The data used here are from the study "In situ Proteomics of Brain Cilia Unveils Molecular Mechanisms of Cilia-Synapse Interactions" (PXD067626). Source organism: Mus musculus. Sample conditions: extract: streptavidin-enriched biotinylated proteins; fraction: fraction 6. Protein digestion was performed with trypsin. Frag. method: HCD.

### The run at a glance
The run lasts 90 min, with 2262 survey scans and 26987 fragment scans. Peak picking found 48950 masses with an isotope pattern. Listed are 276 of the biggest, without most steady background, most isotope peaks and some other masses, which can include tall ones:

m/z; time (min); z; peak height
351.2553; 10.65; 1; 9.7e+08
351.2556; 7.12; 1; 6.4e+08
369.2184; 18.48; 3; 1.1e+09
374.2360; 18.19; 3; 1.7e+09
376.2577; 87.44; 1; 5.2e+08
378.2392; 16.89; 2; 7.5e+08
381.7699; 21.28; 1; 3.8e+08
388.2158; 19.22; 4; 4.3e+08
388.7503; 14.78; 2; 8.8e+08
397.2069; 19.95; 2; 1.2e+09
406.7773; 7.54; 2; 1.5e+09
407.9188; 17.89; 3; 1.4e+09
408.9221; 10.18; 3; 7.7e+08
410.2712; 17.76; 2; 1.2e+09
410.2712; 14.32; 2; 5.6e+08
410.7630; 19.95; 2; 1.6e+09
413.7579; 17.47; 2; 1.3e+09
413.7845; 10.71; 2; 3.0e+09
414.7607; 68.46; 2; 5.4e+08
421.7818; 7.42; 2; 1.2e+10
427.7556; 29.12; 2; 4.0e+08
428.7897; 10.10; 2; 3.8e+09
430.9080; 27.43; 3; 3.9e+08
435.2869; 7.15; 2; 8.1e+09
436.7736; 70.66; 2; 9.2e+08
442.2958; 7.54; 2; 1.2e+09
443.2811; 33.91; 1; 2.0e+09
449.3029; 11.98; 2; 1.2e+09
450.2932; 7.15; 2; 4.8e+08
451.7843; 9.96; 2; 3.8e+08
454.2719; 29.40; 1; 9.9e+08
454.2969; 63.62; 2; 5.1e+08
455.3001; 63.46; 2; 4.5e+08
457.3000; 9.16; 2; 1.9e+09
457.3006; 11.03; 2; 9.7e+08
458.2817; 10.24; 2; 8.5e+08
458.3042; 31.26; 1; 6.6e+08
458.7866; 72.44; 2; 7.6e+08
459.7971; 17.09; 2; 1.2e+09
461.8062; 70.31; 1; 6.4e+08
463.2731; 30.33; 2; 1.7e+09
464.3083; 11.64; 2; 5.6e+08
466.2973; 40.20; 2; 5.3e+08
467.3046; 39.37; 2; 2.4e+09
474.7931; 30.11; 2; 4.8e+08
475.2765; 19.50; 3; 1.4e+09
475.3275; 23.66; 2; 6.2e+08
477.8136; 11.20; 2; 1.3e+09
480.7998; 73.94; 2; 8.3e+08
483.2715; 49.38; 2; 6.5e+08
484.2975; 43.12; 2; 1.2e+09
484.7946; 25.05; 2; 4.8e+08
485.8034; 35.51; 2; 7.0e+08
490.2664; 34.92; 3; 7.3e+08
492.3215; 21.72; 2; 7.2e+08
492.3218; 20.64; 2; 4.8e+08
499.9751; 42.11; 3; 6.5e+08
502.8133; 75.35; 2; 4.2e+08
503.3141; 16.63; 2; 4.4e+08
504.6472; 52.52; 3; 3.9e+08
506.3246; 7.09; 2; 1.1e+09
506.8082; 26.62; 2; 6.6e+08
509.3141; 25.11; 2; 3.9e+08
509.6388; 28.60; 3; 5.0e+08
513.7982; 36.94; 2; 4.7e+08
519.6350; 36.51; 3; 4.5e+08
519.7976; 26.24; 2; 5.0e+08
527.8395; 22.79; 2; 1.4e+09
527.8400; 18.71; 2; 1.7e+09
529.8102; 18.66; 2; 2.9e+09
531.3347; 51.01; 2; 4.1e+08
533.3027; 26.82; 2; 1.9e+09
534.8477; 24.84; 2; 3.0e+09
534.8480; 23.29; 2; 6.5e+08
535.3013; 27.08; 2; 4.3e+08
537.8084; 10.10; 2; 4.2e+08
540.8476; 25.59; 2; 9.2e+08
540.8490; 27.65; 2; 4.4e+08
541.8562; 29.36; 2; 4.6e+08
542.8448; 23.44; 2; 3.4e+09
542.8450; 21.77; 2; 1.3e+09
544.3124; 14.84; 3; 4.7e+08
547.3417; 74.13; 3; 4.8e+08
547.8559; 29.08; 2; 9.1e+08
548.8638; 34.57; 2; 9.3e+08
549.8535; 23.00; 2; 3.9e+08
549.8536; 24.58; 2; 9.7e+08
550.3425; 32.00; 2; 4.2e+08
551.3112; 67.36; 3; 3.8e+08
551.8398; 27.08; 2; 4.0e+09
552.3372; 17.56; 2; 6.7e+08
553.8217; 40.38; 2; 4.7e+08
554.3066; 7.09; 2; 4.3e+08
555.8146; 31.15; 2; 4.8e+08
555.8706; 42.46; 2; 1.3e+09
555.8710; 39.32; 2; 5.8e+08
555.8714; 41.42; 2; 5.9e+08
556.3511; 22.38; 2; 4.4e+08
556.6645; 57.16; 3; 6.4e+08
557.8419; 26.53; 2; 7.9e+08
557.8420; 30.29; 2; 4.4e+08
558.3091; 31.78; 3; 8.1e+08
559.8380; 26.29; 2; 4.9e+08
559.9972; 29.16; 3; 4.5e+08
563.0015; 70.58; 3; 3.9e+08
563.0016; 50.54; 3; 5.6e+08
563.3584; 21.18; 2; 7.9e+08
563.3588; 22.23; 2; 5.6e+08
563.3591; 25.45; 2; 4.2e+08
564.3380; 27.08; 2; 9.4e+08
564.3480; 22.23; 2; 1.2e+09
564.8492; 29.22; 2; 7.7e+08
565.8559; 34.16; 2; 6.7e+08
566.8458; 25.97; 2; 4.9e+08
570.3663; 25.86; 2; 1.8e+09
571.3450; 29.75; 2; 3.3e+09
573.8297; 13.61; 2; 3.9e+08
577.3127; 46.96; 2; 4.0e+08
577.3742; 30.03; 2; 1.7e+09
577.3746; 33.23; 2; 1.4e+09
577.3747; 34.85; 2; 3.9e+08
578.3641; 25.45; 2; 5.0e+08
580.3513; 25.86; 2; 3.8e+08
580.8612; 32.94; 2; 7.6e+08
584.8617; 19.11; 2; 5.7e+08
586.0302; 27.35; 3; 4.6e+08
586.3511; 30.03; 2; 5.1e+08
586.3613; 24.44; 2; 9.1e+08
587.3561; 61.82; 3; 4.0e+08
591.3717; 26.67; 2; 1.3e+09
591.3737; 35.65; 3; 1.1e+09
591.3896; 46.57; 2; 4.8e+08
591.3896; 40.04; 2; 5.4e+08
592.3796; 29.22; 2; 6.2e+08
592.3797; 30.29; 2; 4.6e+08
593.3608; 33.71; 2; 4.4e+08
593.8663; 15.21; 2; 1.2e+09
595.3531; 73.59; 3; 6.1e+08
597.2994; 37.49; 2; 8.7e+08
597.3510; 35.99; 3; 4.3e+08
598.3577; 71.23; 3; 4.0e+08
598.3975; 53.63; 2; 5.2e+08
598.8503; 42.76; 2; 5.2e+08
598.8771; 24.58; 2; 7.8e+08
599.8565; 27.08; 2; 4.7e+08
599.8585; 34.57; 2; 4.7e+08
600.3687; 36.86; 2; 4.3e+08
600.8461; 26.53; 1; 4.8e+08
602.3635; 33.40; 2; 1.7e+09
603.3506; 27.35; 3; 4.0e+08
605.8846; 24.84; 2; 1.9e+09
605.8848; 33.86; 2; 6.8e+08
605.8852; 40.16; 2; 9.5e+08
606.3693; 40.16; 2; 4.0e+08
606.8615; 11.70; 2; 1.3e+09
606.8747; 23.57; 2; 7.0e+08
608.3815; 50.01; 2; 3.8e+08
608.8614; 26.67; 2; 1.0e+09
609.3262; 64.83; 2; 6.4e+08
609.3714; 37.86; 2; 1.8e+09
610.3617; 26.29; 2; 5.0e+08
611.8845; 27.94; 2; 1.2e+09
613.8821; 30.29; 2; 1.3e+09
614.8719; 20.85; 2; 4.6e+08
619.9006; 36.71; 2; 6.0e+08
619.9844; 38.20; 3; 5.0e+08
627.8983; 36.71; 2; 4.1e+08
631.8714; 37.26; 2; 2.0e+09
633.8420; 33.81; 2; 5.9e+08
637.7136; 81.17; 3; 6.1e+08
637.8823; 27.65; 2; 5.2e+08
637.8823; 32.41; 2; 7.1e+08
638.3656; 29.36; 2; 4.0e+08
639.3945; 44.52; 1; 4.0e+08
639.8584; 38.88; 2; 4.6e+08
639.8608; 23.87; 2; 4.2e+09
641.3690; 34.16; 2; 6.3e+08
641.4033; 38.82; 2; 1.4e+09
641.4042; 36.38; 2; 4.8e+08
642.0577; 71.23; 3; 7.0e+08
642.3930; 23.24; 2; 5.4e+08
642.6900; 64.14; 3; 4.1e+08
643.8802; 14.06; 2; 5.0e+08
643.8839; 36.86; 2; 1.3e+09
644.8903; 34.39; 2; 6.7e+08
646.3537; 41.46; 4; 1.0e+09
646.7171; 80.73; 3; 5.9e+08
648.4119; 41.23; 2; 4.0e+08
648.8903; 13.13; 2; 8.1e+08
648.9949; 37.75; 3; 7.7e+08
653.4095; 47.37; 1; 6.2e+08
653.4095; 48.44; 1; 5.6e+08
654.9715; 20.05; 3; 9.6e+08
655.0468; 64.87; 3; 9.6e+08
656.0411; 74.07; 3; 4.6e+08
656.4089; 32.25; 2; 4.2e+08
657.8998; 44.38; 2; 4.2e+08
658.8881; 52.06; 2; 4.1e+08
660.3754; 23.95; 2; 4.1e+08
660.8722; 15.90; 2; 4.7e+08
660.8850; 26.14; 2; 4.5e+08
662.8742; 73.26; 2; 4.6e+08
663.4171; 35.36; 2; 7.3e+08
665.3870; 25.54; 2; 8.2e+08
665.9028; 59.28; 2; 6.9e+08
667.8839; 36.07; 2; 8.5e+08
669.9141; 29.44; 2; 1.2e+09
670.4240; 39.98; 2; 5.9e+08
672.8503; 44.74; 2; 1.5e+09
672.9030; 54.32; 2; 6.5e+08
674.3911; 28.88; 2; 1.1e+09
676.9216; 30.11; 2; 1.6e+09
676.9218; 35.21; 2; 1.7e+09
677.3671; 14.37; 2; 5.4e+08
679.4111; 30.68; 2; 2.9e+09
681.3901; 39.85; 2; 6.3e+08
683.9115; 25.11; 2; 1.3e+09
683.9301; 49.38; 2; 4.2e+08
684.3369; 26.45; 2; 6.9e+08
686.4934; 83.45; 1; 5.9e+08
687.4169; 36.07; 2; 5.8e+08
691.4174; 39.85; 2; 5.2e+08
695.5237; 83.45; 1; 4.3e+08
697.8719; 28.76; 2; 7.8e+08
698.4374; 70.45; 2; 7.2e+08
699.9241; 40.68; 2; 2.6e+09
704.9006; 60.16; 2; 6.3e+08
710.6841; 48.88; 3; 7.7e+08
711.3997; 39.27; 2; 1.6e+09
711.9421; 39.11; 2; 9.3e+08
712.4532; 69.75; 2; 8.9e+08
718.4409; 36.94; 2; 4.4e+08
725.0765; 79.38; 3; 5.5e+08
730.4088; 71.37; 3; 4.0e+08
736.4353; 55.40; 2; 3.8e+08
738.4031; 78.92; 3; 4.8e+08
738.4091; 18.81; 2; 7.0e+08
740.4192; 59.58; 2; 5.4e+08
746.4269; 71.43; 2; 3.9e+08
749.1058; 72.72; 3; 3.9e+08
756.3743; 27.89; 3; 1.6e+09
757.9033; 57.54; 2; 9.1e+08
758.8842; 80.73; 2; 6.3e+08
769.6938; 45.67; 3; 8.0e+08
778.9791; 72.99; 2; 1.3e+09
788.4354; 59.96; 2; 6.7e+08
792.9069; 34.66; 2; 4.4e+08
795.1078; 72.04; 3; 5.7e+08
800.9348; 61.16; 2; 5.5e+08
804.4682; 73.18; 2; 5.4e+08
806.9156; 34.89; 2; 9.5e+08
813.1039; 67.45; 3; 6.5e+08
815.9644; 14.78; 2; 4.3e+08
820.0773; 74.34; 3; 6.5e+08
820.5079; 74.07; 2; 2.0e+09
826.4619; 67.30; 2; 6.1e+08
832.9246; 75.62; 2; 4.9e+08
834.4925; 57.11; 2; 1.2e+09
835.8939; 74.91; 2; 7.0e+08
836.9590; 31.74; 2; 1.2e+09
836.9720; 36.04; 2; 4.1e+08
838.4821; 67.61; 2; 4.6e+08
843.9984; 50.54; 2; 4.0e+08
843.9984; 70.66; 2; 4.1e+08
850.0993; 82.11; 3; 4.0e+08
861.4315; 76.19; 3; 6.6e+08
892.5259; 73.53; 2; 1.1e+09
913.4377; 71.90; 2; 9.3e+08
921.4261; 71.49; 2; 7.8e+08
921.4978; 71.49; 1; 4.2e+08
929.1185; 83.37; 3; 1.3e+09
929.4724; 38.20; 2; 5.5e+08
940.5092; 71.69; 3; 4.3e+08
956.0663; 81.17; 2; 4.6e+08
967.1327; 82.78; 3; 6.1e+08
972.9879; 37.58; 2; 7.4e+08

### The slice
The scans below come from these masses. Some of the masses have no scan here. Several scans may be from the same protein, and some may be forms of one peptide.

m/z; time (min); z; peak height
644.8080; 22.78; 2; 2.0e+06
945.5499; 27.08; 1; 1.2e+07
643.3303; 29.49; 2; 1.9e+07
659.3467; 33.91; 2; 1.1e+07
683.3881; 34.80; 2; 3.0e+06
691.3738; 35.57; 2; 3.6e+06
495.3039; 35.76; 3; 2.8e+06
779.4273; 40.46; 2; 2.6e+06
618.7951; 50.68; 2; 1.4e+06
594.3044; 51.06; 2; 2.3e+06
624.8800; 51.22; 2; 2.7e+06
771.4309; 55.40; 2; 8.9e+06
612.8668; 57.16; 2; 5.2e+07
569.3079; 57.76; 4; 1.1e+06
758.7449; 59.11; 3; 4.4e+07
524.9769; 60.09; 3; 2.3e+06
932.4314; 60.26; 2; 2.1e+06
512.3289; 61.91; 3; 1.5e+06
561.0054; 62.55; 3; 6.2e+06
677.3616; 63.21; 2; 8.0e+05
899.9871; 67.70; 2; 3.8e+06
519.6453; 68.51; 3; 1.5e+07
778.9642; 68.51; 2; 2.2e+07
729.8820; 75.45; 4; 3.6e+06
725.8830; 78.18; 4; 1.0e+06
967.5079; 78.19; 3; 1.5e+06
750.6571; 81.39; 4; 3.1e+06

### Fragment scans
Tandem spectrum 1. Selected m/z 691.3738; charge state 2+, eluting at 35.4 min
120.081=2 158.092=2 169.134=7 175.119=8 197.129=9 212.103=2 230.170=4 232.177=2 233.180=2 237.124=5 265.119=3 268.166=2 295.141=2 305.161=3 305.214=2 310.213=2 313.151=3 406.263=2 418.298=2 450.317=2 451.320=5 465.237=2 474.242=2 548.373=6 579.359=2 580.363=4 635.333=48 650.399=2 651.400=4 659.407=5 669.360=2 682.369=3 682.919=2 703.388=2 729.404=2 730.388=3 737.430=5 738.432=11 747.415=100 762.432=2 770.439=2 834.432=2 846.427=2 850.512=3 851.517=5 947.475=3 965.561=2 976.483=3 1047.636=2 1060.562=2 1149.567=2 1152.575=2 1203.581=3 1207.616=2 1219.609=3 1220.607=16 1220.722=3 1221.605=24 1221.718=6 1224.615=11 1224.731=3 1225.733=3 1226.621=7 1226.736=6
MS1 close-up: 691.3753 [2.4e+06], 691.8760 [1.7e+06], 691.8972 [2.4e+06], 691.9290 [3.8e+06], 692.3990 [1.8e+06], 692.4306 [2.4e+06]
Leading candidate: (+304.21)-TNDPNTLFR
Confidence: secure, 99%
Other contenders: none
Source protein: RasGAP-activating-like protein 1 (Rasal1, Q9Z268)
Interpreted peaks: 120.081 [Imm-F]; 158.092 [y1-NH3]; 175.119 [y1]; 212.103 [int. PN]; 295.141 [int. PNT-H2O]; 305.161 [y2-NH3]; 305.214 [tag ion]; 313.151 [int. PNT]; 406.263 [b1]; 635.333 [b3]; 682.369 [parent-H2O^2]; 729.404 [y6-H2O]; 730.388 [y6-NH3]; 747.415 [y6]; 846.427 [b5]; 947.475 [b6]; 976.483 [y8]; 1060.562 [b7]

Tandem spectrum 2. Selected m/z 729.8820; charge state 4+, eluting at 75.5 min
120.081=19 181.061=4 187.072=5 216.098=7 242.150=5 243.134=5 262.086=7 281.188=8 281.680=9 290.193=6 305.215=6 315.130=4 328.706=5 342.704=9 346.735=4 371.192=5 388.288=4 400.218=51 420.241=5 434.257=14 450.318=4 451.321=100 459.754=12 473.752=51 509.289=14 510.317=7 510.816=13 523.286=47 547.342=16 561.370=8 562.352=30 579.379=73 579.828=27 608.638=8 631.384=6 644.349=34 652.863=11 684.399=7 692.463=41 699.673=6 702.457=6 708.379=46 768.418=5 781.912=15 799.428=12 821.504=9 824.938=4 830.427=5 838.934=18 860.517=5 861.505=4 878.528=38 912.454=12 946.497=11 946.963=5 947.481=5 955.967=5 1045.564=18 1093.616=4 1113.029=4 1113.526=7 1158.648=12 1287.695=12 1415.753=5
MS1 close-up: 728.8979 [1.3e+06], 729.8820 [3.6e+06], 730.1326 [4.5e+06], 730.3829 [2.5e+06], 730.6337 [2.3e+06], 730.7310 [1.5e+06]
Leading candidate: (+304.21)-EIHDFVLEQFNM(+15.99)SQGELQK(+304.21)
Confidence: secure, 99%
Other contenders: none
Source protein: Phosphatidylinositol 4-kinase alpha (Pi4ka, E9Q3L2)
Interpreted peaks: 120.081 [Imm-F]; 187.072 [int. GE]; 216.098 [int. SQ]; 242.150 [int. LQ]; 243.134 [int. LE]; 262.086 [int. NM(+15.99)]; 281.680 [y2-NH3^2]; 290.193 [y2^2]; 305.215 [tag ion]; 315.130 [int. QGE]; 342.704 [b3^2]; 346.735 [y3^2]; 371.192 [int. LEQ]; 400.218 [b4^2]; 434.257 [b1]; 451.321 [y1]; 473.752 [b5^2]; 523.286 [b6^2]; 547.342 [b2]; 561.370 [y2-H2O]; 562.352 [y2-NH3]; 579.379 [y2]; 579.828 [b7^2]; 644.349 [b8^2]; 684.399 [b3]; 692.463 [y3]; 708.379 [b9^2]; 781.912 [b10^2]; 799.428 [b4]; 821.504 [y4]; 830.427 [b11-NH3^2]; 838.934 [b11^2]; 860.517 [y5-H2O]; 861.505 [y5-NH3]; 878.528 [y5]; 912.454 [b12^2]; 946.497 [b5]; 946.963 [b13-H2O^2]; 955.967 [b13^2]; 1045.564 [b6]; 1093.616 [y7]; 1113.029 [b16^2]; 1113.526 [b16^2 13C]; 1158.648 [b7]; 1287.695 [b8]; 1415.753 [b9]

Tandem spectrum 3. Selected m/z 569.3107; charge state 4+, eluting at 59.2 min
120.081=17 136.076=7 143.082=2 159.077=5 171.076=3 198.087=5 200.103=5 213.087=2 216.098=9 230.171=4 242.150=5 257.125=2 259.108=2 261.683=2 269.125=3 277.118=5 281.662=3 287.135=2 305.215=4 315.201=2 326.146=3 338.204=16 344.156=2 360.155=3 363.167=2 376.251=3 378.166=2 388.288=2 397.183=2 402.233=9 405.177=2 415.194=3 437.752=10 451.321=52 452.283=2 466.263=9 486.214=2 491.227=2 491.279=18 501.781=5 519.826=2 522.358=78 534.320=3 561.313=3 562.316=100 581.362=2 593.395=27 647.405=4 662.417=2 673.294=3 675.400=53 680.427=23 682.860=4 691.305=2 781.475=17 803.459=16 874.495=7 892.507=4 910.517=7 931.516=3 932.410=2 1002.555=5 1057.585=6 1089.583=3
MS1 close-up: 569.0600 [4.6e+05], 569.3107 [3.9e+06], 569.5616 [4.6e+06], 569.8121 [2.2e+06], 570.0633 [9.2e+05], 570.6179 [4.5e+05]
Leading candidate: (+304.21)-ADALQAGASQFETSAAK(+304.21)
Confidence: secure, 99%
Other contenders: none
Source protein: Vesicle-associated membrane protein 2 (Vamp2, P63044) (or a close relative)
Interpreted peaks: 120.081 [Imm-F]; 143.082 [int. AA]; 159.077 [int. AS]; 198.087 [int. SQ-H2O]; 200.103 [int. QA]; 216.098 [int. SQ]; 242.150 [int. LQ]; 257.125 [int. QAG]; 259.108 [int. FE-H2O]; 261.683 [y2^2]; 269.125 [int. ASQ-H2O]; 277.118 [int. FE]; 287.135 [int. ASQ]; 305.215 [tag ion]; 344.156 [int. GASQ]; 360.155 [int. FET-H2O]; 363.167 [int. SQF]; 376.251 [b1]; 378.166 [int. FET]; 405.177 [int. QFE]; 451.321 [y1]; 491.279 [b2]; 522.358 [y2]; 534.320 [a3]; 562.316 [b3]; 593.395 [y3]; 647.405 [a4]; 662.417 [y4-H2O]; 675.400 [b4]; 680.427 [y4]; 781.475 [y5]; 803.459 [b5]; 874.495 [b6]; 892.507 [y6-H2O]; 910.517 [y6]; 931.516 [b7]; 1002.555 [b8]; 1057.585 [y7]; 1089.583 [b9]

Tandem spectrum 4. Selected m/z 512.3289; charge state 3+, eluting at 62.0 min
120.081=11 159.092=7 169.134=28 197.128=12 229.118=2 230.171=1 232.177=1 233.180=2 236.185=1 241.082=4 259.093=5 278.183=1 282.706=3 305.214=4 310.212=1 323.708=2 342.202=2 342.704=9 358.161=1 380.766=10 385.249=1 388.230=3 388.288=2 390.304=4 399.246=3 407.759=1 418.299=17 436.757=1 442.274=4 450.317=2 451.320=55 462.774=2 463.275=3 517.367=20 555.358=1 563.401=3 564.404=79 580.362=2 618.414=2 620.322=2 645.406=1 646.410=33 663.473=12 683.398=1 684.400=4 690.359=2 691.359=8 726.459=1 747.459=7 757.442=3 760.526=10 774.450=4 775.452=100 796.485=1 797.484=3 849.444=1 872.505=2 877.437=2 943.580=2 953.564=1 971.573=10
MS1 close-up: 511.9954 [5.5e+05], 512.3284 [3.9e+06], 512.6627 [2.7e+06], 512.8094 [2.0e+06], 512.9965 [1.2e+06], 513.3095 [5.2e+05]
Leading candidate: (+304.21)-IVEEPVLK(+304.21)
Confidence: secure, 99%
Other contenders: none
Source protein: Phosphatidylinositol 4-kinase alpha (Pi4ka, E9Q3L2)
Interpreted peaks: 169.134 [int. PV-CO]; 197.128 [int. PV]; 229.118 [int. VE]; 241.082 [int. EE-H2O]; 259.093 [int. EE]; 282.706 [y2^2]; 305.214 [tag ion]; 310.212 [int. PVL]; 358.161 [int. VEE]; 380.766 [y4^2]; 390.304 [a1]; 418.299 [b1]; 451.320 [y1]; 517.367 [b2]; 564.404 [y2]; 618.414 [a3]; 646.410 [b3]; 663.473 [y3]; 747.459 [a4]; 757.442 [b4-H2O]; 760.526 [y4]; 775.452 [b4]; 872.505 [b5]; 943.580 [a6]; 953.564 [b6-H2O]; 971.573 [b6]

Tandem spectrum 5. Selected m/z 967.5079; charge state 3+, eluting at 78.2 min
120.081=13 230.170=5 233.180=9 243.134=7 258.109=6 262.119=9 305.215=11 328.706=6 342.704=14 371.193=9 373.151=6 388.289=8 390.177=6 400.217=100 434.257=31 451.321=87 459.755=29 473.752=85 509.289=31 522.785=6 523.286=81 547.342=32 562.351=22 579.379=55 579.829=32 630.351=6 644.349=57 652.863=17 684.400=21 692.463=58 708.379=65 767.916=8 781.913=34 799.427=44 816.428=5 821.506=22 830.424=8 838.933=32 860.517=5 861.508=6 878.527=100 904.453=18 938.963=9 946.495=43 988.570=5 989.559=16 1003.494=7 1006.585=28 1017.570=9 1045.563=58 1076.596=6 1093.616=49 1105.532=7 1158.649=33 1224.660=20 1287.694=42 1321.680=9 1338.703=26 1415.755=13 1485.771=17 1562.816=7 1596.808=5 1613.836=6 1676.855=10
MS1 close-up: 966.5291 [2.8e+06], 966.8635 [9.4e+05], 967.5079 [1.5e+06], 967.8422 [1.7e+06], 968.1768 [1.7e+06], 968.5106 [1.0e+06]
Relative to scan 2, this peptide measures about 16.00 Da lighter. The peaks in common include scan 2's b10^2, b11^2, y1, y2, y3, y4, y5 and y7. Shifted by that mass, divided by the ion's charge: scan 2's b12^2 to 904.453.
Leading candidate: (+304.21)-EIHDFVLEQFNMSQGELQK(+304.21)
Confidence: secure, 99%
Other contenders: none
Source protein: Phosphatidylinositol 4-kinase alpha (Pi4ka, E9Q3L2)
Interpreted peaks: 120.081 [Imm-F]; 243.134 [int. LE]; 258.109 [int. EQ]; 262.119 [int. FN]; 305.215 [tag ion]; 342.704 [b3^2]; 371.193 [int. LEQ]; 390.177 [int. QFN]; 400.217 [b4^2]; 434.257 [b1]; 451.321 [y1]; 473.752 [b5^2]; 523.286 [b6^2]; 547.342 [b2]; 562.351 [y2-NH3]; 579.379 [y2]; 579.829 [b7^2]; 644.349 [b8^2]; 684.400 [b3]; 692.463 [y3]; 708.379 [b9^2]; 781.913 [b10^2]; 799.427 [b4]; 821.506 [y4]; 830.424 [b11-NH3^2]; 838.933 [b11^2]; 860.517 [y5-H2O]; 861.508 [y5-NH3]; 878.527 [y5]; 904.453 [b12^2]; 938.963 [b13-H2O^2]; 946.495 [b5]; 988.570 [y6-H2O]; 989.559 [y6-NH3]; 1003.494 [b14-NH3^2]; 1006.585 [y6]; 1017.570 [a6]; 1045.563 [b6]; 1076.596 [y7-NH3]; 1093.616 [y7]; 1158.649 [b7]; 1224.660 [y8]; 1287.694 [b8]; 1321.680 [y9-NH3]; 1338.703 [y9]; 1415.755 [b9]; 1485.771 [y10]; 1562.816 [b10]; 1596.808 [y11-NH3]; 1613.836 [y11]; 1676.855 [b11]

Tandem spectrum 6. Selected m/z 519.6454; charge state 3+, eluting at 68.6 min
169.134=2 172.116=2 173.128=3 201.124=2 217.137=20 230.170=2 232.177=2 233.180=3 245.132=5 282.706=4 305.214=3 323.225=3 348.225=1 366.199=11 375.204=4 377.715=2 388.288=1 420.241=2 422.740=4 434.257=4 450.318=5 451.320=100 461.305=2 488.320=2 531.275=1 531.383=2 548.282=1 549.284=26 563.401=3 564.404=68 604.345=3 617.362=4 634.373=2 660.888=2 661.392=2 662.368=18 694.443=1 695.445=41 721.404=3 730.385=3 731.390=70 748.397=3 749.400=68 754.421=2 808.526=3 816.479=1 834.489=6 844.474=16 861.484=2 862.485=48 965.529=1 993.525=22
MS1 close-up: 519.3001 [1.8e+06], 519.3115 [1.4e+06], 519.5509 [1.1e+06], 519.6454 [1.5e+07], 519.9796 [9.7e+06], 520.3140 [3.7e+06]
Leading candidate: (+304.21)-EDISIMIK(+304.21)
Confidence: secure, 99%
Other contenders: none
Source protein: Phosphatidylinositol 4-kinase alpha (Pi4ka, E9Q3L2)
Interpreted peaks: 173.128 [int. IS-CO]; 201.124 [int. IS]; 217.137 [int. IM-CO]; 245.132 [int. IM]; 282.706 [y2^2]; 305.214 [tag ion]; 348.225 [y3^2]; 434.257 [b1]; 451.320 [y1]; 531.275 [b2-H2O]; 549.284 [b2]; 564.404 [y2]; 634.373 [a3]; 662.368 [b3]; 695.445 [y3]; 721.404 [a4]; 731.390 [b4-H2O]; 749.400 [b4]; 808.526 [y4]; 834.489 [a5]; 844.474 [b5-H2O]; 862.485 [b5]; 965.529 [a6]; 993.525 [b6]

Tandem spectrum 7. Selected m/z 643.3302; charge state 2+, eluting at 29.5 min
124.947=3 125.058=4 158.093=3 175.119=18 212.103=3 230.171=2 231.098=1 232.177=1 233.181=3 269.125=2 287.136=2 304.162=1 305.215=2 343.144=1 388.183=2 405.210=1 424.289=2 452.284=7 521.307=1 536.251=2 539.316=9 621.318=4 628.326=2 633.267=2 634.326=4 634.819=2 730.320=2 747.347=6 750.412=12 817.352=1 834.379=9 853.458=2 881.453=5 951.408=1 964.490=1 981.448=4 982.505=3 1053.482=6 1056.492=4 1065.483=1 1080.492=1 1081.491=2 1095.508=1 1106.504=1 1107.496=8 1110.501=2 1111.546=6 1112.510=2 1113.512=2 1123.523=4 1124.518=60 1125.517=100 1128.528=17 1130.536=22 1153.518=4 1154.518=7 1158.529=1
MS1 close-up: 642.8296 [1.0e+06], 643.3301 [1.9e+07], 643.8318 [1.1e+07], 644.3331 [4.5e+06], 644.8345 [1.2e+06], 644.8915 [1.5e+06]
Leading candidate: (+304.21)-FSPNMTER
Confidence: secure, 99%
Other contenders: none
Source protein: Phosphatidylinositol 4-kinase alpha (Pi4ka, E9Q3L2)
Interpreted peaks: 158.093 [y1-NH3]; 175.119 [y1]; 287.136 [y2-NH3]; 304.162 [y2]; 305.215 [tag ion]; 343.144 [int. PNM]; 388.183 [y3-NH3]; 405.210 [y3]; 424.289 [a1]; 452.284 [b1]; 521.307 [b2-H2O]; 536.251 [y4]; 539.316 [b2]; 633.267 [y5-NH3]; 634.326 [parent-H2O^2]; 634.819 [parent-NH3^2]; 730.320 [y6-NH3]; 747.347 [y6]; 750.412 [b4]; 817.352 [y7-NH3]; 834.379 [y7]; 853.458 [a5]; 881.453 [b5]; 964.490 [b6-H2O]; 982.505 [b6]; 1111.546 [b7]

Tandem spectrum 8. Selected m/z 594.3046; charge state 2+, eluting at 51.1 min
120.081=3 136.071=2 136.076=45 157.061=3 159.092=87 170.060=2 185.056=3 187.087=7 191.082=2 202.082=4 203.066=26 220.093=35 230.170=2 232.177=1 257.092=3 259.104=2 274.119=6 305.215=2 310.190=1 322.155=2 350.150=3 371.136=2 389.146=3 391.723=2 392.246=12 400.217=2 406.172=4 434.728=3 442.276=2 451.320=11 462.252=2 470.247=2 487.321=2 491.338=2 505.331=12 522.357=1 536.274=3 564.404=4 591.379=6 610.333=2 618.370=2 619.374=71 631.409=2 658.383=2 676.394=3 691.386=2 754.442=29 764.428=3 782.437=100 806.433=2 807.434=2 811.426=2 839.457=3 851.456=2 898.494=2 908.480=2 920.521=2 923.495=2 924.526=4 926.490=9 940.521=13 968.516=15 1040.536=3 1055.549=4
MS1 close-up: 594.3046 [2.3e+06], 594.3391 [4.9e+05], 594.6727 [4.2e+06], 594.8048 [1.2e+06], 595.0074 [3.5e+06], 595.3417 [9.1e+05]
Leading candidate: (+304.21)-SLNYWSN
Confidence: secure, 99%
Other contenders: none
Source protein: Glyoxalase domain-containing protein 4 (Glod4, Q9CPV4)
Interpreted peaks: 136.076 [Imm-Y]; 159.092 [Imm-W]; 202.082 [y2-H2O]; 203.066 [y2-NH3]; 220.093 [y2]; 274.119 [int. WS]; 305.215 [tag ion]; 322.155 [int. YW-CO]; 350.150 [int. YW]; 389.146 [y3-NH3]; 392.246 [b1]; 406.172 [y3]; 487.321 [b2-H2O]; 505.331 [b2]; 591.379 [a3]; 619.374 [b3]; 754.442 [a4]; 764.428 [b4-H2O]; 782.437 [b4]; 940.521 [a5]; 968.516 [b5]; 1055.549 [b6]

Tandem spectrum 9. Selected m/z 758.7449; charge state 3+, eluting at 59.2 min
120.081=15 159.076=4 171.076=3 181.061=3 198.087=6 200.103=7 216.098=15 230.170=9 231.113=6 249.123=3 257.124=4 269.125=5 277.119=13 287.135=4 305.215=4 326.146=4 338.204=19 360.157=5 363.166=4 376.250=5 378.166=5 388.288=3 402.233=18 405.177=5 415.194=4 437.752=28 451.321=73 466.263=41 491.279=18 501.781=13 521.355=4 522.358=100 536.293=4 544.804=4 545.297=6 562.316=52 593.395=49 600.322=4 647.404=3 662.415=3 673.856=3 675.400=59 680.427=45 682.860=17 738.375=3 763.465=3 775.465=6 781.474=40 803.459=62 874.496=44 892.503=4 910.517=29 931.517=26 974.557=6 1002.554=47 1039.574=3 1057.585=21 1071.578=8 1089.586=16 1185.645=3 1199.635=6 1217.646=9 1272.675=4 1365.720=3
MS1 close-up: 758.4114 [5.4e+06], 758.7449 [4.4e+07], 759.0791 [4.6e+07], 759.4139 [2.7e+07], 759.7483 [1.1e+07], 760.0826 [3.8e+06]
Same neutral mass as scan 3, in a different charge state and at about the same time. Recurring here: that scan's b9, y1, y2, y3, y4, y5, y6 and y7.
Leading candidate: (+304.21)-ADALQAGASQFETSAAK(+304.21)
Confidence: secure, 99%
Other contenders: none
Source protein: Vesicle-associated membrane protein 2 (Vamp2, P63044) (or a close relative)
Interpreted peaks: 120.081 [Imm-F]; 159.076 [int. AS]; 198.087 [int. SQ-H2O]; 200.103 [int. QA]; 216.098 [int. SQ]; 249.123 [int. FE-CO]; 257.124 [int. QAG]; 269.125 [int. ASQ-H2O]; 277.119 [int. FE]; 287.135 [int. ASQ]; 305.215 [tag ion]; 360.157 [int. FET-H2O]; 363.166 [int. SQF]; 376.250 [b1]; 378.166 [int. FET]; 405.177 [int. QFE]; 451.321 [y1]; 491.279 [b2]; 522.358 [y2]; 562.316 [b3]; 593.395 [y3]; 647.404 [a4]; 662.415 [y4-H2O]; 675.400 [b4]; 680.427 [y4]; 763.465 [y5-H2O]; 775.465 [a5]; 781.474 [y5]; 803.459 [b5]; 874.496 [b6]; 892.503 [y6-H2O]; 910.517 [y6]; 931.517 [b7]; 974.557 [a8]; 1002.554 [b8]; 1039.574 [y7-H2O]; 1057.585 [y7]; 1071.578 [b9-H2O]; 1089.586 [b9]; 1185.645 [y8]; 1199.635 [b10-H2O]; 1217.646 [b10]; 1272.675 [y9]

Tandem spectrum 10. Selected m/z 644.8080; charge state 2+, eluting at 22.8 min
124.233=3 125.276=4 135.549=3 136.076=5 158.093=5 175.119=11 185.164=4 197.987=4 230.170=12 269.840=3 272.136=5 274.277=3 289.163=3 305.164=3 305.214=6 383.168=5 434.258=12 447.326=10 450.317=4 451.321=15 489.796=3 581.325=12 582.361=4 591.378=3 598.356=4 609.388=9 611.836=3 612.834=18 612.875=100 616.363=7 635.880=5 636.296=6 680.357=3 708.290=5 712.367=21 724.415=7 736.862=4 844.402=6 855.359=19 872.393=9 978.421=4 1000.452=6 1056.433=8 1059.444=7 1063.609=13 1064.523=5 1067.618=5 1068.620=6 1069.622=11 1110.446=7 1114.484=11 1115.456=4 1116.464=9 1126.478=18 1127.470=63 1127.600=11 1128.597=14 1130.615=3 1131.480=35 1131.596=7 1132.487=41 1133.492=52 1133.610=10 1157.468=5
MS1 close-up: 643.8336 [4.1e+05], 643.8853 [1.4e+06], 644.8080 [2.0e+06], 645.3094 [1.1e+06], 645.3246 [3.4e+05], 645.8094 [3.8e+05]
Leading candidate: (+304.21)-EFMC(+57.02)QNR
Confidence: secure, 99%
Other contenders: none
Source protein: Prolow-density lipoprotein receptor-related protein 1 (Lrp1, Q91ZX7)
Interpreted peaks: 158.093 [y1-NH3]; 175.119 [y1]; 272.136 [y2-NH3]; 289.163 [y2]; 305.214 [tag ion]; 434.258 [b1]; 581.325 [b2]; 636.296 [parent-NH3^2]; 708.290 [y5]; 712.367 [b3]; 844.402 [a4]; 855.359 [y6]; 872.393 [b4]; 1000.452 [b5]; 1114.484 [b6]

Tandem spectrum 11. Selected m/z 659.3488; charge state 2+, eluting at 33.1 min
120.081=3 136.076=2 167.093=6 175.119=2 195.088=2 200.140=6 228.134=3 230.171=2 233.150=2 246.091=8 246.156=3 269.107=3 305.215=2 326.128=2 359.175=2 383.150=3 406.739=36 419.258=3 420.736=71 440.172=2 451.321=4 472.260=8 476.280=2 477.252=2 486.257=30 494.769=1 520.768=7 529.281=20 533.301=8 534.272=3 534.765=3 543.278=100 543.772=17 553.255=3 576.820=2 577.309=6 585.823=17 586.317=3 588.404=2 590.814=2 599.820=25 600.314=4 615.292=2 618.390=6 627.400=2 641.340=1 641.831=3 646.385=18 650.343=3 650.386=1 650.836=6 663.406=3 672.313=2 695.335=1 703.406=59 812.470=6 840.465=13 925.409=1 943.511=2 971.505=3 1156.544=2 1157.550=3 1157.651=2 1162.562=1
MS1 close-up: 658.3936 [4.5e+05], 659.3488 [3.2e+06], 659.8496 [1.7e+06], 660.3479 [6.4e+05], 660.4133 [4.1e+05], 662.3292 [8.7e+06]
Leading candidate: (+304.21)-NGGLGHMNIT
Confidence: secure, 99%
Other contenders: none
Source protein: Thioredoxin-dependent peroxide reductase, mitochondrial (Prdx3, P20108)
Interpreted peaks: 167.093 [int. GH-CO]; 195.088 [int. GH]; 200.140 [int. NI-CO]; 228.134 [int. NI]; 233.150 [y2]; 246.091 [int. MN]; 269.107 [int. HM]; 305.215 [tag ion]; 326.128 [int. GHM]; 359.175 [int. MNI]; 383.150 [int. HMN]; 419.258 [b1]; 420.736 [b6^2]; 440.172 [int. GHMN]; 476.280 [b2]; 477.252 [b7-H2O^2]; 486.257 [b7^2]; 533.301 [b3]; 534.272 [b8-H2O^2]; 534.765 [b8-NH3^2]; 543.278 [b8^2]; 590.814 [b9-H2O^2]; 599.820 [b9^2]; 615.292 [y5]; 618.390 [a4]; 646.385 [b4]; 650.343 [parent-H2O^2]; 650.836 [parent-NH3^2]; 672.313 [y6]; 703.406 [b5]; 812.470 [a6]; 840.465 [b6]; 943.511 [a7]; 971.505 [b7]

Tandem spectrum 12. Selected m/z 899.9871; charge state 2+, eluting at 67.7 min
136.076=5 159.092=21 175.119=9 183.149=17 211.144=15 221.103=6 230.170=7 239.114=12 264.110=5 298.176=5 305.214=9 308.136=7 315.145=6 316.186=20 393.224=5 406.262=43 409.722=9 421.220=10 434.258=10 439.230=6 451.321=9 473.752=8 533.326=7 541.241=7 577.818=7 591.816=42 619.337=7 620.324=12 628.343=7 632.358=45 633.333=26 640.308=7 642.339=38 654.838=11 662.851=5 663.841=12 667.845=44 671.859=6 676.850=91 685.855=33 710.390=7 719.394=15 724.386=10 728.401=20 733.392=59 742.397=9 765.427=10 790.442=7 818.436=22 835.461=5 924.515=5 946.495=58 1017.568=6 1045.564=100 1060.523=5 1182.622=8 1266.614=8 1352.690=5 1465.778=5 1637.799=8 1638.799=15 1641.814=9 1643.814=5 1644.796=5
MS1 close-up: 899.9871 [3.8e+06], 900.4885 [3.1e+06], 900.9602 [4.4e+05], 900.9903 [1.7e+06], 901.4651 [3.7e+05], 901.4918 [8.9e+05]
Leading candidate: (+304.21)-TPEWQVHTSIPLS
Confidence: secure, 99%
Other contenders: none
Source protein: RasGAP-activating-like protein 1 (Rasal1, Q9Z268)
Interpreted peaks: 159.092 [Imm-W]; 183.149 [int. IP-CO]; 211.144 [int. IP]; 221.103 [int. HT-H2O]; 239.114 [int. HT]; 298.176 [y3-H2O]; 305.214 [tag ion]; 315.145 [int. WQ]; 316.186 [y3]; 406.262 [b1]; 439.230 [int. HTSI]; 541.241 [int. PEWQ]; 591.816 [b7^2]; 632.358 [b3]; 633.333 [b8-H2O^2]; 640.308 [int. PEWQV]; 642.339 [b8^2]; 676.850 [b9-H2O^2]; 685.855 [b9^2]; 733.392 [b10-H2O^2]; 742.397 [b10^2]; 790.442 [a4]; 818.436 [b4]; 835.461 [y8-H2O]; 946.495 [b5]; 1017.568 [a6]; 1045.564 [b6]; 1182.622 [b7]; 1352.690 [b9-H2O]; 1465.778 [b10-H2O]

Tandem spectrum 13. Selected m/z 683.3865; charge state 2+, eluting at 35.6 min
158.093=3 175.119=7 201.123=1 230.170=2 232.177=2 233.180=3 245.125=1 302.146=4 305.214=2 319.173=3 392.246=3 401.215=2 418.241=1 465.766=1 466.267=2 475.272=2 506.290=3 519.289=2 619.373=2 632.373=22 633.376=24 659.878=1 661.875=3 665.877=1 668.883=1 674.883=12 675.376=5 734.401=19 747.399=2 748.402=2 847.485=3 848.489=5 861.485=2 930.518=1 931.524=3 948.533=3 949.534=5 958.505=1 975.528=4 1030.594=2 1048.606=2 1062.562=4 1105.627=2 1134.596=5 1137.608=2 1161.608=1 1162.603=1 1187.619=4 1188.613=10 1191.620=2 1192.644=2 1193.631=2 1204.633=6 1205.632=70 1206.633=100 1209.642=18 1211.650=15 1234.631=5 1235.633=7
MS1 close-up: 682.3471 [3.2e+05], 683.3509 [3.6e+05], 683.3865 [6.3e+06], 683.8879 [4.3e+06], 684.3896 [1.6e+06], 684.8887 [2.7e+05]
Leading candidate: (+304.21)-SNLDITVGSR
Confidence: secure, 99%
Other contenders: none
Source protein: Phosphatidylinositol 4-kinase alpha (Pi4ka, E9Q3L2)
Interpreted peaks: 158.093 [y1-NH3]; 175.119 [y1]; 245.125 [y2-NH3]; 302.146 [y3-NH3]; 305.214 [tag ion]; 319.173 [y3]; 392.246 [b1]; 401.215 [y4-NH3]; 418.241 [y4]; 506.290 [b2]; 519.289 [y5]; 619.373 [b3]; 632.373 [y6]; 734.401 [b4]; 747.399 [y7]; 847.485 [b5]; 930.518 [b6-H2O]; 948.533 [b6]

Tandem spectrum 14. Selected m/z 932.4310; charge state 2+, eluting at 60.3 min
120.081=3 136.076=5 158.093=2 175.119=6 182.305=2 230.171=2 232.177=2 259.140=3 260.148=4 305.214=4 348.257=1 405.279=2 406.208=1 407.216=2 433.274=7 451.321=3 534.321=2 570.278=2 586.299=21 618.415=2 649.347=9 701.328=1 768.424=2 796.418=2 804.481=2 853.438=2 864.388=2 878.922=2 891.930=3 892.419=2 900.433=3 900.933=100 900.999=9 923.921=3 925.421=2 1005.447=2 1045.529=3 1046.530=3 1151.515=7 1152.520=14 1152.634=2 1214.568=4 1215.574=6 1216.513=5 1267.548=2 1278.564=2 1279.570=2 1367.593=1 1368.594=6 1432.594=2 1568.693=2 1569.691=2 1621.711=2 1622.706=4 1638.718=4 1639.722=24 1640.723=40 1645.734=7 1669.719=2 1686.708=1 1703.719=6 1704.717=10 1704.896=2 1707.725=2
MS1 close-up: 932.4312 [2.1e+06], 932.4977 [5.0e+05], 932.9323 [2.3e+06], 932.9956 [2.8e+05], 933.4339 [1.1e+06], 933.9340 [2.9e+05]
Leading candidate: (+304.21)-QTDFGM(+15.99)YDYFTR
Confidence: secure, 99%
Other contenders: none
Source protein: Phosphatidylinositol 4-kinase alpha (Pi4ka, E9Q3L2)
Interpreted peaks: 120.081 [Imm-F]; 136.076 [Imm-Y]; 158.093 [y1-NH3]; 175.119 [y1]; 259.140 [y2-NH3]; 305.214 [tag ion]; 405.279 [a1]; 406.208 [y3-NH3]; 433.274 [b1]; 534.321 [b2]; 586.299 [y4]; 649.347 [b3]; 701.328 [y5]; 768.424 [a4]; 796.418 [b4]; 853.438 [b5]; 864.388 [y6]; 900.433 [parent-CH4SO^2]; 923.921 [parent-NH3^2]; 1151.515 [y9-CH4SO]; 1214.568 [b8-CH4SO]; 1215.574 [b8-CH4SO 13C]; 1278.564 [b8]; 1279.570 [b8 13C]; 1367.593 [y11-CH4SO]

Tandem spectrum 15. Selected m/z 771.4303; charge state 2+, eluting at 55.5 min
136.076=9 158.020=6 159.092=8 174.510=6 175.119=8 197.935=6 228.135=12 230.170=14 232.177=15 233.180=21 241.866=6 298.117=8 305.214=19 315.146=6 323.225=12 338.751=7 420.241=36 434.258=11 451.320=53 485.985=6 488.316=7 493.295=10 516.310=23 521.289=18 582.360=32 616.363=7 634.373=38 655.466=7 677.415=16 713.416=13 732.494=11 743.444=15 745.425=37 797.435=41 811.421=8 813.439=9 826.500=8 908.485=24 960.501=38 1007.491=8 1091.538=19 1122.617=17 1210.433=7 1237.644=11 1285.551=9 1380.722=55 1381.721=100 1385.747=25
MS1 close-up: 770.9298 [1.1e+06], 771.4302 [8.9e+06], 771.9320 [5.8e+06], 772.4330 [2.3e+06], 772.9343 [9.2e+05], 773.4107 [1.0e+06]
Leading candidate: (+304.21)-DTLYYMK(+304.21)
Confidence: secure, 99%
Other contenders: none
Source protein: Phosphatidylinositol 4-kinase alpha (Pi4ka, E9Q3L2)
Interpreted peaks: 136.076 [Imm-Y]; 305.214 [tag ion]; 420.241 [b1]; 451.320 [y1]; 493.295 [a2]; 521.289 [b2]; 582.360 [y2]; 616.363 [b3-H2O]; 634.373 [b3]; 745.425 [y3]; 797.435 [b4]; 908.485 [y4]; 960.501 [b5]; 1091.538 [b6]; 1122.617 [y6]

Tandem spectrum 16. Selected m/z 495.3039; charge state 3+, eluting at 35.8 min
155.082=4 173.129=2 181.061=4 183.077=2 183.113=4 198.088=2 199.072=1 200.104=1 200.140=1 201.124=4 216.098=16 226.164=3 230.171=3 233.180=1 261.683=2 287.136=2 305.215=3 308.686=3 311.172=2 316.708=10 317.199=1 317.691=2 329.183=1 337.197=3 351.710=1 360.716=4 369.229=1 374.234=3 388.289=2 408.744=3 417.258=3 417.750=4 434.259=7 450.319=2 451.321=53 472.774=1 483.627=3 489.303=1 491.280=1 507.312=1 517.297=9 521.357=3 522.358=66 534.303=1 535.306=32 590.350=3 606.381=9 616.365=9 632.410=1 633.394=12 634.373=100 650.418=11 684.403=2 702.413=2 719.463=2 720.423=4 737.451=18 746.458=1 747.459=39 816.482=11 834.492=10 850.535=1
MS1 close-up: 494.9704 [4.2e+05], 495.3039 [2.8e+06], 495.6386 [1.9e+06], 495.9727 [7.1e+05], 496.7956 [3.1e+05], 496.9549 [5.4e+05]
Leading candidate: (+304.21)-ETVLSQAK(+304.21)
Confidence: secure, 99%
Other contenders: none
Source protein: A-kinase anchor protein 5 (Akap5, D3YVF0)
Interpreted peaks: 173.129 [int. TV-CO]; 183.113 [int. TV-H2O]; 198.088 [int. SQ-H2O]; 200.104 [int. QA]; 201.124 [int. TV]; 216.098 [int. SQ]; 226.164 [y1^2]; 261.683 [y2^2]; 287.136 [int. SQA]; 305.215 [tag ion]; 311.172 [int. LSQ-H2O]; 317.199 [y3-NH3^2]; 329.183 [int. LSQ]; 360.716 [y4-NH3^2]; 369.229 [y4^2]; 417.258 [y5-NH3^2]; 434.259 [b1]; 451.321 [y1]; 489.303 [parent-H2O^3]; 507.312 [a2]; 517.297 [b2-H2O]; 522.358 [y2]; 535.306 [b2]; 606.381 [a3]; 616.365 [b3-H2O]; 632.410 [y3-H2O]; 633.394 [y3-NH3]; 634.373 [b3]; 650.418 [y3]; 719.463 [a4]; 720.423 [y4-NH3]; 737.451 [y4]; 747.459 [b4]; 816.482 [b5-H2O]; 834.492 [b5]; 850.535 [y5]

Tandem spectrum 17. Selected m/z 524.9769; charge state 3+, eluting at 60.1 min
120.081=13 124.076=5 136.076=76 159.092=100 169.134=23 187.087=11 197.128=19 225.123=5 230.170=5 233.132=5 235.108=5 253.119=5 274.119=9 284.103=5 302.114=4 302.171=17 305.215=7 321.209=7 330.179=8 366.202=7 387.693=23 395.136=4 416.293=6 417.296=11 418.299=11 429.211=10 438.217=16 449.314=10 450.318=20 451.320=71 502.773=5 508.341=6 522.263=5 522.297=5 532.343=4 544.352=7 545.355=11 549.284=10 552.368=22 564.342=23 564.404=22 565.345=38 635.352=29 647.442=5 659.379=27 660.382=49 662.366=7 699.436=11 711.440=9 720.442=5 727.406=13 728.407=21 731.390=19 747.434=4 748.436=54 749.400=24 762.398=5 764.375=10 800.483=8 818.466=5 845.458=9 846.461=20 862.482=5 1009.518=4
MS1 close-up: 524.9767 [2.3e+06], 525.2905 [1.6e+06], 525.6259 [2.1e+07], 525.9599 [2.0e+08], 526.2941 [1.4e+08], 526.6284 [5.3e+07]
Relative to scan 6, this peptide measures about 15.99 Da heavier. Recurring here: scan 6's b2, b3, b4, b5, y1 and y2. Moved by the same mass: that scan's b6 to 1009.518, y3 to 711.440.
Leading candidate: (+304.21)-EDISIM(+15.99)IK(+304.21)
Confidence: secure, 99%
Other contenders: none
Source protein: Phosphatidylinositol 4-kinase alpha (Pi4ka, E9Q3L2)
Interpreted peaks: 305.215 [tag ion]; 451.320 [y1]; 549.284 [b2]; 564.404 [y2]; 647.442 [y3-CH4SO]; 662.366 [b3]; 711.440 [y3]; 731.390 [b4-H2O]; 749.400 [b4]; 862.482 [b5]; 1009.518 [b6]

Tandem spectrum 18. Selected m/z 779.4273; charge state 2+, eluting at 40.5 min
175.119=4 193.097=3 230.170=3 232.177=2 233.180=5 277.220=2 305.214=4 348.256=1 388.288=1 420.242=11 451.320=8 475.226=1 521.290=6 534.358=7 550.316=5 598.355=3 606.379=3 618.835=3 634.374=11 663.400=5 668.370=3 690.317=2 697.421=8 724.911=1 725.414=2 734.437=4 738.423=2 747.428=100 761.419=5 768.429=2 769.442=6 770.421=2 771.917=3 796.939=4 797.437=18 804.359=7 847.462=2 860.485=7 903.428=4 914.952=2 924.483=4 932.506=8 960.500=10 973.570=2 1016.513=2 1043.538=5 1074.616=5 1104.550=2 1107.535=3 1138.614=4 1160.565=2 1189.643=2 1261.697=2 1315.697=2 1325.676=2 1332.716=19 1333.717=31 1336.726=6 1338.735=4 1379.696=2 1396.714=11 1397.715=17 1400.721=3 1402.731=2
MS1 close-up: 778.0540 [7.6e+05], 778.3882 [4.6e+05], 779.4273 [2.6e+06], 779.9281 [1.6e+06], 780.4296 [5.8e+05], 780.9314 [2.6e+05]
Against scan 15, this peptide measures about 15.99 Da heavier. The peaks in common include that scan's b1, b2, b3, b4, b5 and y1. Shifted by that mass: scan 15's b6 to 1107.535, y2 to 598.355, y3 to 761.419, y4 to 924.483, y6 to 1138.614.
Leading candidate: (+304.21)-DTLYYM(+15.99)K(+304.21)
Confidence: secure, 99%
Other contenders: none
Source protein: Phosphatidylinositol 4-kinase alpha (Pi4ka, E9Q3L2)
Interpreted peaks: 305.214 [tag ion]; 420.242 [b1]; 451.320 [y1]; 521.290 [b2]; 534.358 [y2-CH4SO]; 598.355 [y2]; 606.379 [a3]; 634.374 [b3]; 697.421 [y3-CH4SO]; 747.428 [parent-CH4SO^2]; 761.419 [y3]; 769.442 [a4]; 770.421 [parent-H2O^2]; 797.437 [b4]; 860.485 [y4-CH4SO]; 924.483 [y4]; 932.506 [a5]; 960.500 [b5]; 973.570 [y5-CH4SO]; 1043.538 [b6-CH4SO]; 1074.616 [y6-CH4SO]; 1107.535 [b6]; 1138.614 [y6]

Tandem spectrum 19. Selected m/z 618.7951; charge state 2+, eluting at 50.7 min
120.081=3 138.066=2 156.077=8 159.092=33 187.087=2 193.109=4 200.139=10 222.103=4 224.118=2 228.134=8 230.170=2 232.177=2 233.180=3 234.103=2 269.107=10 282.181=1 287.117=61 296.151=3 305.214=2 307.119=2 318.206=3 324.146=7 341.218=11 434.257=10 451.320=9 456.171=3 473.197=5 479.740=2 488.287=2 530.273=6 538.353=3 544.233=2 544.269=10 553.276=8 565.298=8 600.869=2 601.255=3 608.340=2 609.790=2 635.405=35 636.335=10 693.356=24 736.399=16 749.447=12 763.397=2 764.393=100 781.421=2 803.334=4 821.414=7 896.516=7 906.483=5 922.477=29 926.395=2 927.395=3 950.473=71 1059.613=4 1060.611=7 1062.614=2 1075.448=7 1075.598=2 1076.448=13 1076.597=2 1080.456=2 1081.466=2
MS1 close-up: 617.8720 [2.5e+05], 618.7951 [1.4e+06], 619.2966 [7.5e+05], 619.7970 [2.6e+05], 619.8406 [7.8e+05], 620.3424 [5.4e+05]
Leading candidate: (+304.21)-EMAGAWHM
Confidence: secure, 99%
Other contenders: none
Source protein: Phosphatidylinositol 4-kinase alpha (Pi4ka, E9Q3L2)
Interpreted peaks: 159.092 [Imm-W]; 269.107 [y2-H2O]; 287.117 [y2]; 296.151 [int. WH-CO]; 305.214 [tag ion]; 324.146 [int. WH]; 434.257 [b1]; 473.197 [y3]; 544.233 [y4]; 544.269 [b7^2]; 565.298 [b2]; 601.255 [y5]; 608.340 [a3]; 609.790 [parent-H2O^2]; 636.335 [b3]; 693.356 [b4]; 736.399 [a5]; 764.393 [b5]; 803.334 [y7]; 922.477 [a6]; 950.473 [b6]

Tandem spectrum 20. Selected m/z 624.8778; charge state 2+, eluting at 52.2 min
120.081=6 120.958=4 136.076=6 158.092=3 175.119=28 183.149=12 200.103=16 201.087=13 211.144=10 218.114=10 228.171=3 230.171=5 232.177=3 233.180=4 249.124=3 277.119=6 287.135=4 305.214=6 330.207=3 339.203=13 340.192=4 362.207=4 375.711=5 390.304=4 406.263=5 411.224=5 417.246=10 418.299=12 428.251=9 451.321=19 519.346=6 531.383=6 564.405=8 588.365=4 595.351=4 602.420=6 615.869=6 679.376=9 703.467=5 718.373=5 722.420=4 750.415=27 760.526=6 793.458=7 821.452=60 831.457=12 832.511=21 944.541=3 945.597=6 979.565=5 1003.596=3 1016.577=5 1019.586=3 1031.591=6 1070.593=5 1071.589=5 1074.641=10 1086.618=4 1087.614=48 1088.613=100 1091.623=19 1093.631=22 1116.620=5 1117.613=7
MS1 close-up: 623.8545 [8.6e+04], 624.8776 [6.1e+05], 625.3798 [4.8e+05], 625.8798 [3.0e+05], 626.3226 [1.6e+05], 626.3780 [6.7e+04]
Leading candidate: (+304.21)-LLATEIER
Confidence: secure, 99%
Other contenders: none
Source protein: Phosphatidylinositol 4-kinase alpha (Pi4ka, E9Q3L2)
Interpreted peaks: 158.092 [y1-NH3]; 175.119 [y1]; 287.135 [y2-NH3]; 305.214 [tag ion]; 390.304 [a1]; 417.246 [y3]; 418.299 [b1]; 531.383 [b2]; 602.420 [b3]; 615.869 [parent-H2O^2]; 703.467 [b4]; 718.373 [y6]; 831.457 [y7]; 832.511 [b5]; 945.597 [b6]; 1074.641 [b7]

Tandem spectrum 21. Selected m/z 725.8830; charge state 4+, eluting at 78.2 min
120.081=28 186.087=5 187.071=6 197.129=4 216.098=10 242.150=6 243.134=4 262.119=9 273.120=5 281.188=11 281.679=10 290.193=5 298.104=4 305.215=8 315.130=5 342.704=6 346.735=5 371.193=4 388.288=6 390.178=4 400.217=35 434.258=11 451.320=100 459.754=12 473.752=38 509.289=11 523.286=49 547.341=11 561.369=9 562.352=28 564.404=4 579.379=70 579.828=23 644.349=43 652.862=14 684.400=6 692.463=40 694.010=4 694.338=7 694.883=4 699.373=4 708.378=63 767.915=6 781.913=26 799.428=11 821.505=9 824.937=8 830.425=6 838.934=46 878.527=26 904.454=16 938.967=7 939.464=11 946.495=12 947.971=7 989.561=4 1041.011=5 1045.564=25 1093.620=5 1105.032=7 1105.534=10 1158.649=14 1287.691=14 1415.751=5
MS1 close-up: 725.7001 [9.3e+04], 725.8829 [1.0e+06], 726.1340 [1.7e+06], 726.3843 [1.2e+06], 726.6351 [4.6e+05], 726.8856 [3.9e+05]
The same neutral mass as scan 5, in a different charge state and at about the same time. Recurring here: scan 5's b11^2, b12^2, y1, y2, y3, y4, y5 and y7.
Leading candidate: (+304.21)-EIHDFVLEQFNMSQGELQK(+304.21)
Confidence: secure, 99%
Other contenders: none
Source protein: Phosphatidylinositol 4-kinase alpha (Pi4ka, E9Q3L2)
Interpreted peaks: 120.081 [Imm-F]; 186.087 [int. QG]; 187.071 [int. GE]; 216.098 [int. SQ]; 242.150 [int. LQ]; 243.134 [int. LE]; 262.119 [int. FN]; 273.120 [int. SQG]; 281.679 [y2-NH3^2]; 290.193 [y2^2]; 305.215 [tag ion]; 315.130 [int. QGE]; 342.704 [b3^2]; 346.735 [y3^2]; 371.193 [int. LEQ]; 390.178 [int. QFN]; 400.217 [b4^2]; 434.258 [b1]; 451.320 [y1]; 473.752 [b5^2]; 523.286 [b6^2]; 547.341 [b2]; 561.369 [y2-H2O]; 562.352 [y2-NH3]; 579.379 [y2]; 579.828 [b7^2]; 644.349 [b8^2]; 684.400 [b3]; 692.463 [y3]; 699.373 [b9-H2O^2]; 708.378 [b9^2]; 781.913 [b10^2]; 799.428 [b4]; 821.505 [y4]; 830.425 [b11-NH3^2]; 838.934 [b11^2]; 878.527 [y5]; 904.454 [b12^2]; 938.967 [b13-H2O^2]; 939.464 [b13-NH3^2]; 946.495 [b5]; 947.971 [b13^2]; 989.561 [y6-NH3]; 1045.564 [b6]; 1093.620 [y7]; 1105.032 [b16^2]; 1105.534 [b16^2 13C]; 1158.649 [b7]; 1287.691 [b8]; 1415.751 [b9]

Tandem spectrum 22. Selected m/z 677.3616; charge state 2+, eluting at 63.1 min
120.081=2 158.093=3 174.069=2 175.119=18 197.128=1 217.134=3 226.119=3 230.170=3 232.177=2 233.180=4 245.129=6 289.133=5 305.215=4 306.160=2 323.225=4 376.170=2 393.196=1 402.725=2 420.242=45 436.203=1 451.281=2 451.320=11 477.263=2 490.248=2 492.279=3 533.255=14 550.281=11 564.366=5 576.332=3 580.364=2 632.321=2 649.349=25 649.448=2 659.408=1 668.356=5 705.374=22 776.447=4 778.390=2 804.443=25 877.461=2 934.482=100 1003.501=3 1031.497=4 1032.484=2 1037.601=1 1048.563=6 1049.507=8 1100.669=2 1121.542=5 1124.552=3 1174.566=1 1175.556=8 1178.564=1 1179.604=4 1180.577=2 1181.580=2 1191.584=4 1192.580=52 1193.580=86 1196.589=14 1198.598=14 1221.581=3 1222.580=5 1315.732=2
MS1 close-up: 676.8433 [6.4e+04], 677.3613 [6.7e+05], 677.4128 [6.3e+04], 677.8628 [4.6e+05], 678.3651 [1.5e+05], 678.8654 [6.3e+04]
Leading candidate: (+304.21)-N(+0.98)GVEVPFMR
Confidence: secure, 99%
Other contenders: none
Source protein: Phosphatidylinositol 4-kinase alpha (Pi4ka, E9Q3L2)
Interpreted peaks: 120.081 [Imm-F]; 158.093 [y1-NH3]; 175.119 [y1]; 197.128 [int. VP]; 217.134 [int. PF-CO]; 245.129 [int. PF]; 289.133 [y2-NH3]; 305.215 [tag ion]; 306.160 [y2]; 376.170 [int. PFM]; 420.242 [b1]; 436.203 [y3-NH3]; 477.263 [b2]; 533.255 [y4-NH3]; 550.281 [y4]; 576.332 [b3]; 632.321 [y5-NH3]; 649.349 [y5]; 668.356 [parent-H2O^2]; 705.374 [b4]; 776.447 [a5]; 778.390 [y6]; 804.443 [b5]; 877.461 [y7]; 934.482 [y8]; 1048.563 [b7]; 1179.604 [b8]

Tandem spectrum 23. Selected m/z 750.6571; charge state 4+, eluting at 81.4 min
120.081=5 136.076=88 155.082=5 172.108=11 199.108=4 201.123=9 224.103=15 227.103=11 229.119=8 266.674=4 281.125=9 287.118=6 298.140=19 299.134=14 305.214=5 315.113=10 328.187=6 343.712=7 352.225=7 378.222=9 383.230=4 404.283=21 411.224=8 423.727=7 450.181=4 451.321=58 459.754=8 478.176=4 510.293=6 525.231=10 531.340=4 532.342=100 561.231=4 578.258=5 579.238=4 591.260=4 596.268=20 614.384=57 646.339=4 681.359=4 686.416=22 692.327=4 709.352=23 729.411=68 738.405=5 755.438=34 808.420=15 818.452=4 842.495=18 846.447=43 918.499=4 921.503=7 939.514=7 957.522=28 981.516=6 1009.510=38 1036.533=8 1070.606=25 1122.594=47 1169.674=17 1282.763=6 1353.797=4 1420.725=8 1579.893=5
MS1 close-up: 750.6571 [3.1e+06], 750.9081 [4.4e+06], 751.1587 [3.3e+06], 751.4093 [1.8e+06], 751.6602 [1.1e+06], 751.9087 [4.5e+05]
Leading candidate: (+304.21)-VQPGC(+57.02)YLPSNPEAIVLDIDYK(+304.21)
Confidence: secure, 99%
Other contenders: none
Source protein: Phosphatidylinositol 4-kinase alpha (Pi4ka, E9Q3L2)
Interpreted peaks: 136.076 [Imm-Y]; 155.082 [int. PG]; 199.108 [int. PE-CO]; 201.123 [int. LD-CO]; 227.103 [int. PE]; 229.119 [int. LD]; 281.125 [int. PSN-H2O]; 298.140 [int. PEA]; 299.134 [int. PSN]; 305.214 [tag ion]; 315.113 [int. PGC(+57.02)]; 328.187 [int. VLD]; 404.283 [b1]; 411.224 [int. PEAI]; 451.321 [y1]; 478.176 [int. PGC(+57.02)Y]; 510.293 [int. PEAIV]; 525.231 [int. PSNPE]; 532.342 [b2]; 591.260 [int. PGC(+57.02)YL]; 596.268 [int. PSNPEA]; 614.384 [y2]; 686.416 [b4]; 729.411 [y3]; 818.452 [a5]; 842.495 [y4]; 846.447 [b5]; 939.514 [y14^2]; 957.522 [y5]; 981.516 [a6]; 1009.510 [b6]; 1070.606 [y6]; 1122.594 [b7]; 1169.674 [y7]; 1282.763 [y8]; 1353.797 [y9]; 1420.725 [b10]; 1579.893 [y11]

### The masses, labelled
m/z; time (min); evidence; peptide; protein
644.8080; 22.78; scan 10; (+304.21)-EFMC(+57.02)QNR; Lrp1
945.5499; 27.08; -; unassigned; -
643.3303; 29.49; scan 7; (+304.21)-FSPNMTER; Pi4ka
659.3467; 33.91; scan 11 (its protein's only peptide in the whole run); (+304.21)-NGGLGHMNIT; Prdx3 (rests on one peptide)
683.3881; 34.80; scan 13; (+304.21)-SNLDITVGSR; Pi4ka
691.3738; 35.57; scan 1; (+304.21)-TNDPNTLFR; Rasal1
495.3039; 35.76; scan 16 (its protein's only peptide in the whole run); (+304.21)-ETVLSQAK(+304.21); Akap5 (rests on one peptide)
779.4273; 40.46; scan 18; (+304.21)-DTLYYM(+15.99)K(+304.21); Pi4ka
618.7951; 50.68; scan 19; (+304.21)-EMAGAWHM; Pi4ka
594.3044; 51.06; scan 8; (+304.21)-SLNYWSN; Glod4
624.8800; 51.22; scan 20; (+304.21)-LLATEIER; Pi4ka
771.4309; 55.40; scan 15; (+304.21)-DTLYYMK(+304.21); Pi4ka
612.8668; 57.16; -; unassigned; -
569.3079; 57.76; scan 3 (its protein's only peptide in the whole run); (+304.21)-ADALQAGASQFETSAAK(+304.21); Vamp2 (or a close relative) (rests on one peptide)
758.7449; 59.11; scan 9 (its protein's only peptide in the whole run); (+304.21)-ADALQAGASQFETSAAK(+304.21); Vamp2 (or a close relative) (rests on one peptide)
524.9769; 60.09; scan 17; (+304.21)-EDISIM(+15.99)IK(+304.21); Pi4ka
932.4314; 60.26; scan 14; (+304.21)-QTDFGM(+15.99)YDYFTR; Pi4ka
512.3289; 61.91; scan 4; (+304.21)-IVEEPVLK(+304.21); Pi4ka
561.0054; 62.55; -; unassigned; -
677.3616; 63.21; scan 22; (+304.21)-N(+0.98)GVEVPFMR; Pi4ka
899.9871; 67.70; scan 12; (+304.21)-TPEWQVHTSIPLS; Rasal1
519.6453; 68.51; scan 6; (+304.21)-EDISIMIK(+304.21); Pi4ka
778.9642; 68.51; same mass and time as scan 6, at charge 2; (+304.21)-EDISIMIK(+304.21); Pi4ka
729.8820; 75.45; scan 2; (+304.21)-EIHDFVLEQFNM(+15.99)SQGELQK(+304.21); Pi4ka
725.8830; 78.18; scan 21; (+304.21)-EIHDFVLEQFNMSQGELQK(+304.21); Pi4ka
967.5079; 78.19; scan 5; (+304.21)-EIHDFVLEQFNMSQGELQK(+304.21); Pi4ka
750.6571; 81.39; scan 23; (+304.21)-VQPGC(+57.02)YLPSNPEAIVLDIDYK(+304.21); Pi4ka

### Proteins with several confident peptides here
- Scans 1 and 12: 2 peptides of RasGAP-activating-like protein 1 (Rasal1, Q9Z268). These scans cover residues 333-341 and 605-617 of its 799 residues.
- Scans 2, 4, 5, 6, 7, 13, 14, 15, 17, 18, 19, 20, 21, 22 and 23: 11 peptides of Phosphatidylinositol 4-kinase alpha (Pi4ka, E9Q3L2). These scans cover residues 342-349, 386-392, 401-419, 1245-1261, 1405-1412, 1439-1448, 1498-1505, 1773-1793, 1914-1925 and 2064-2071 of its 2105 residues.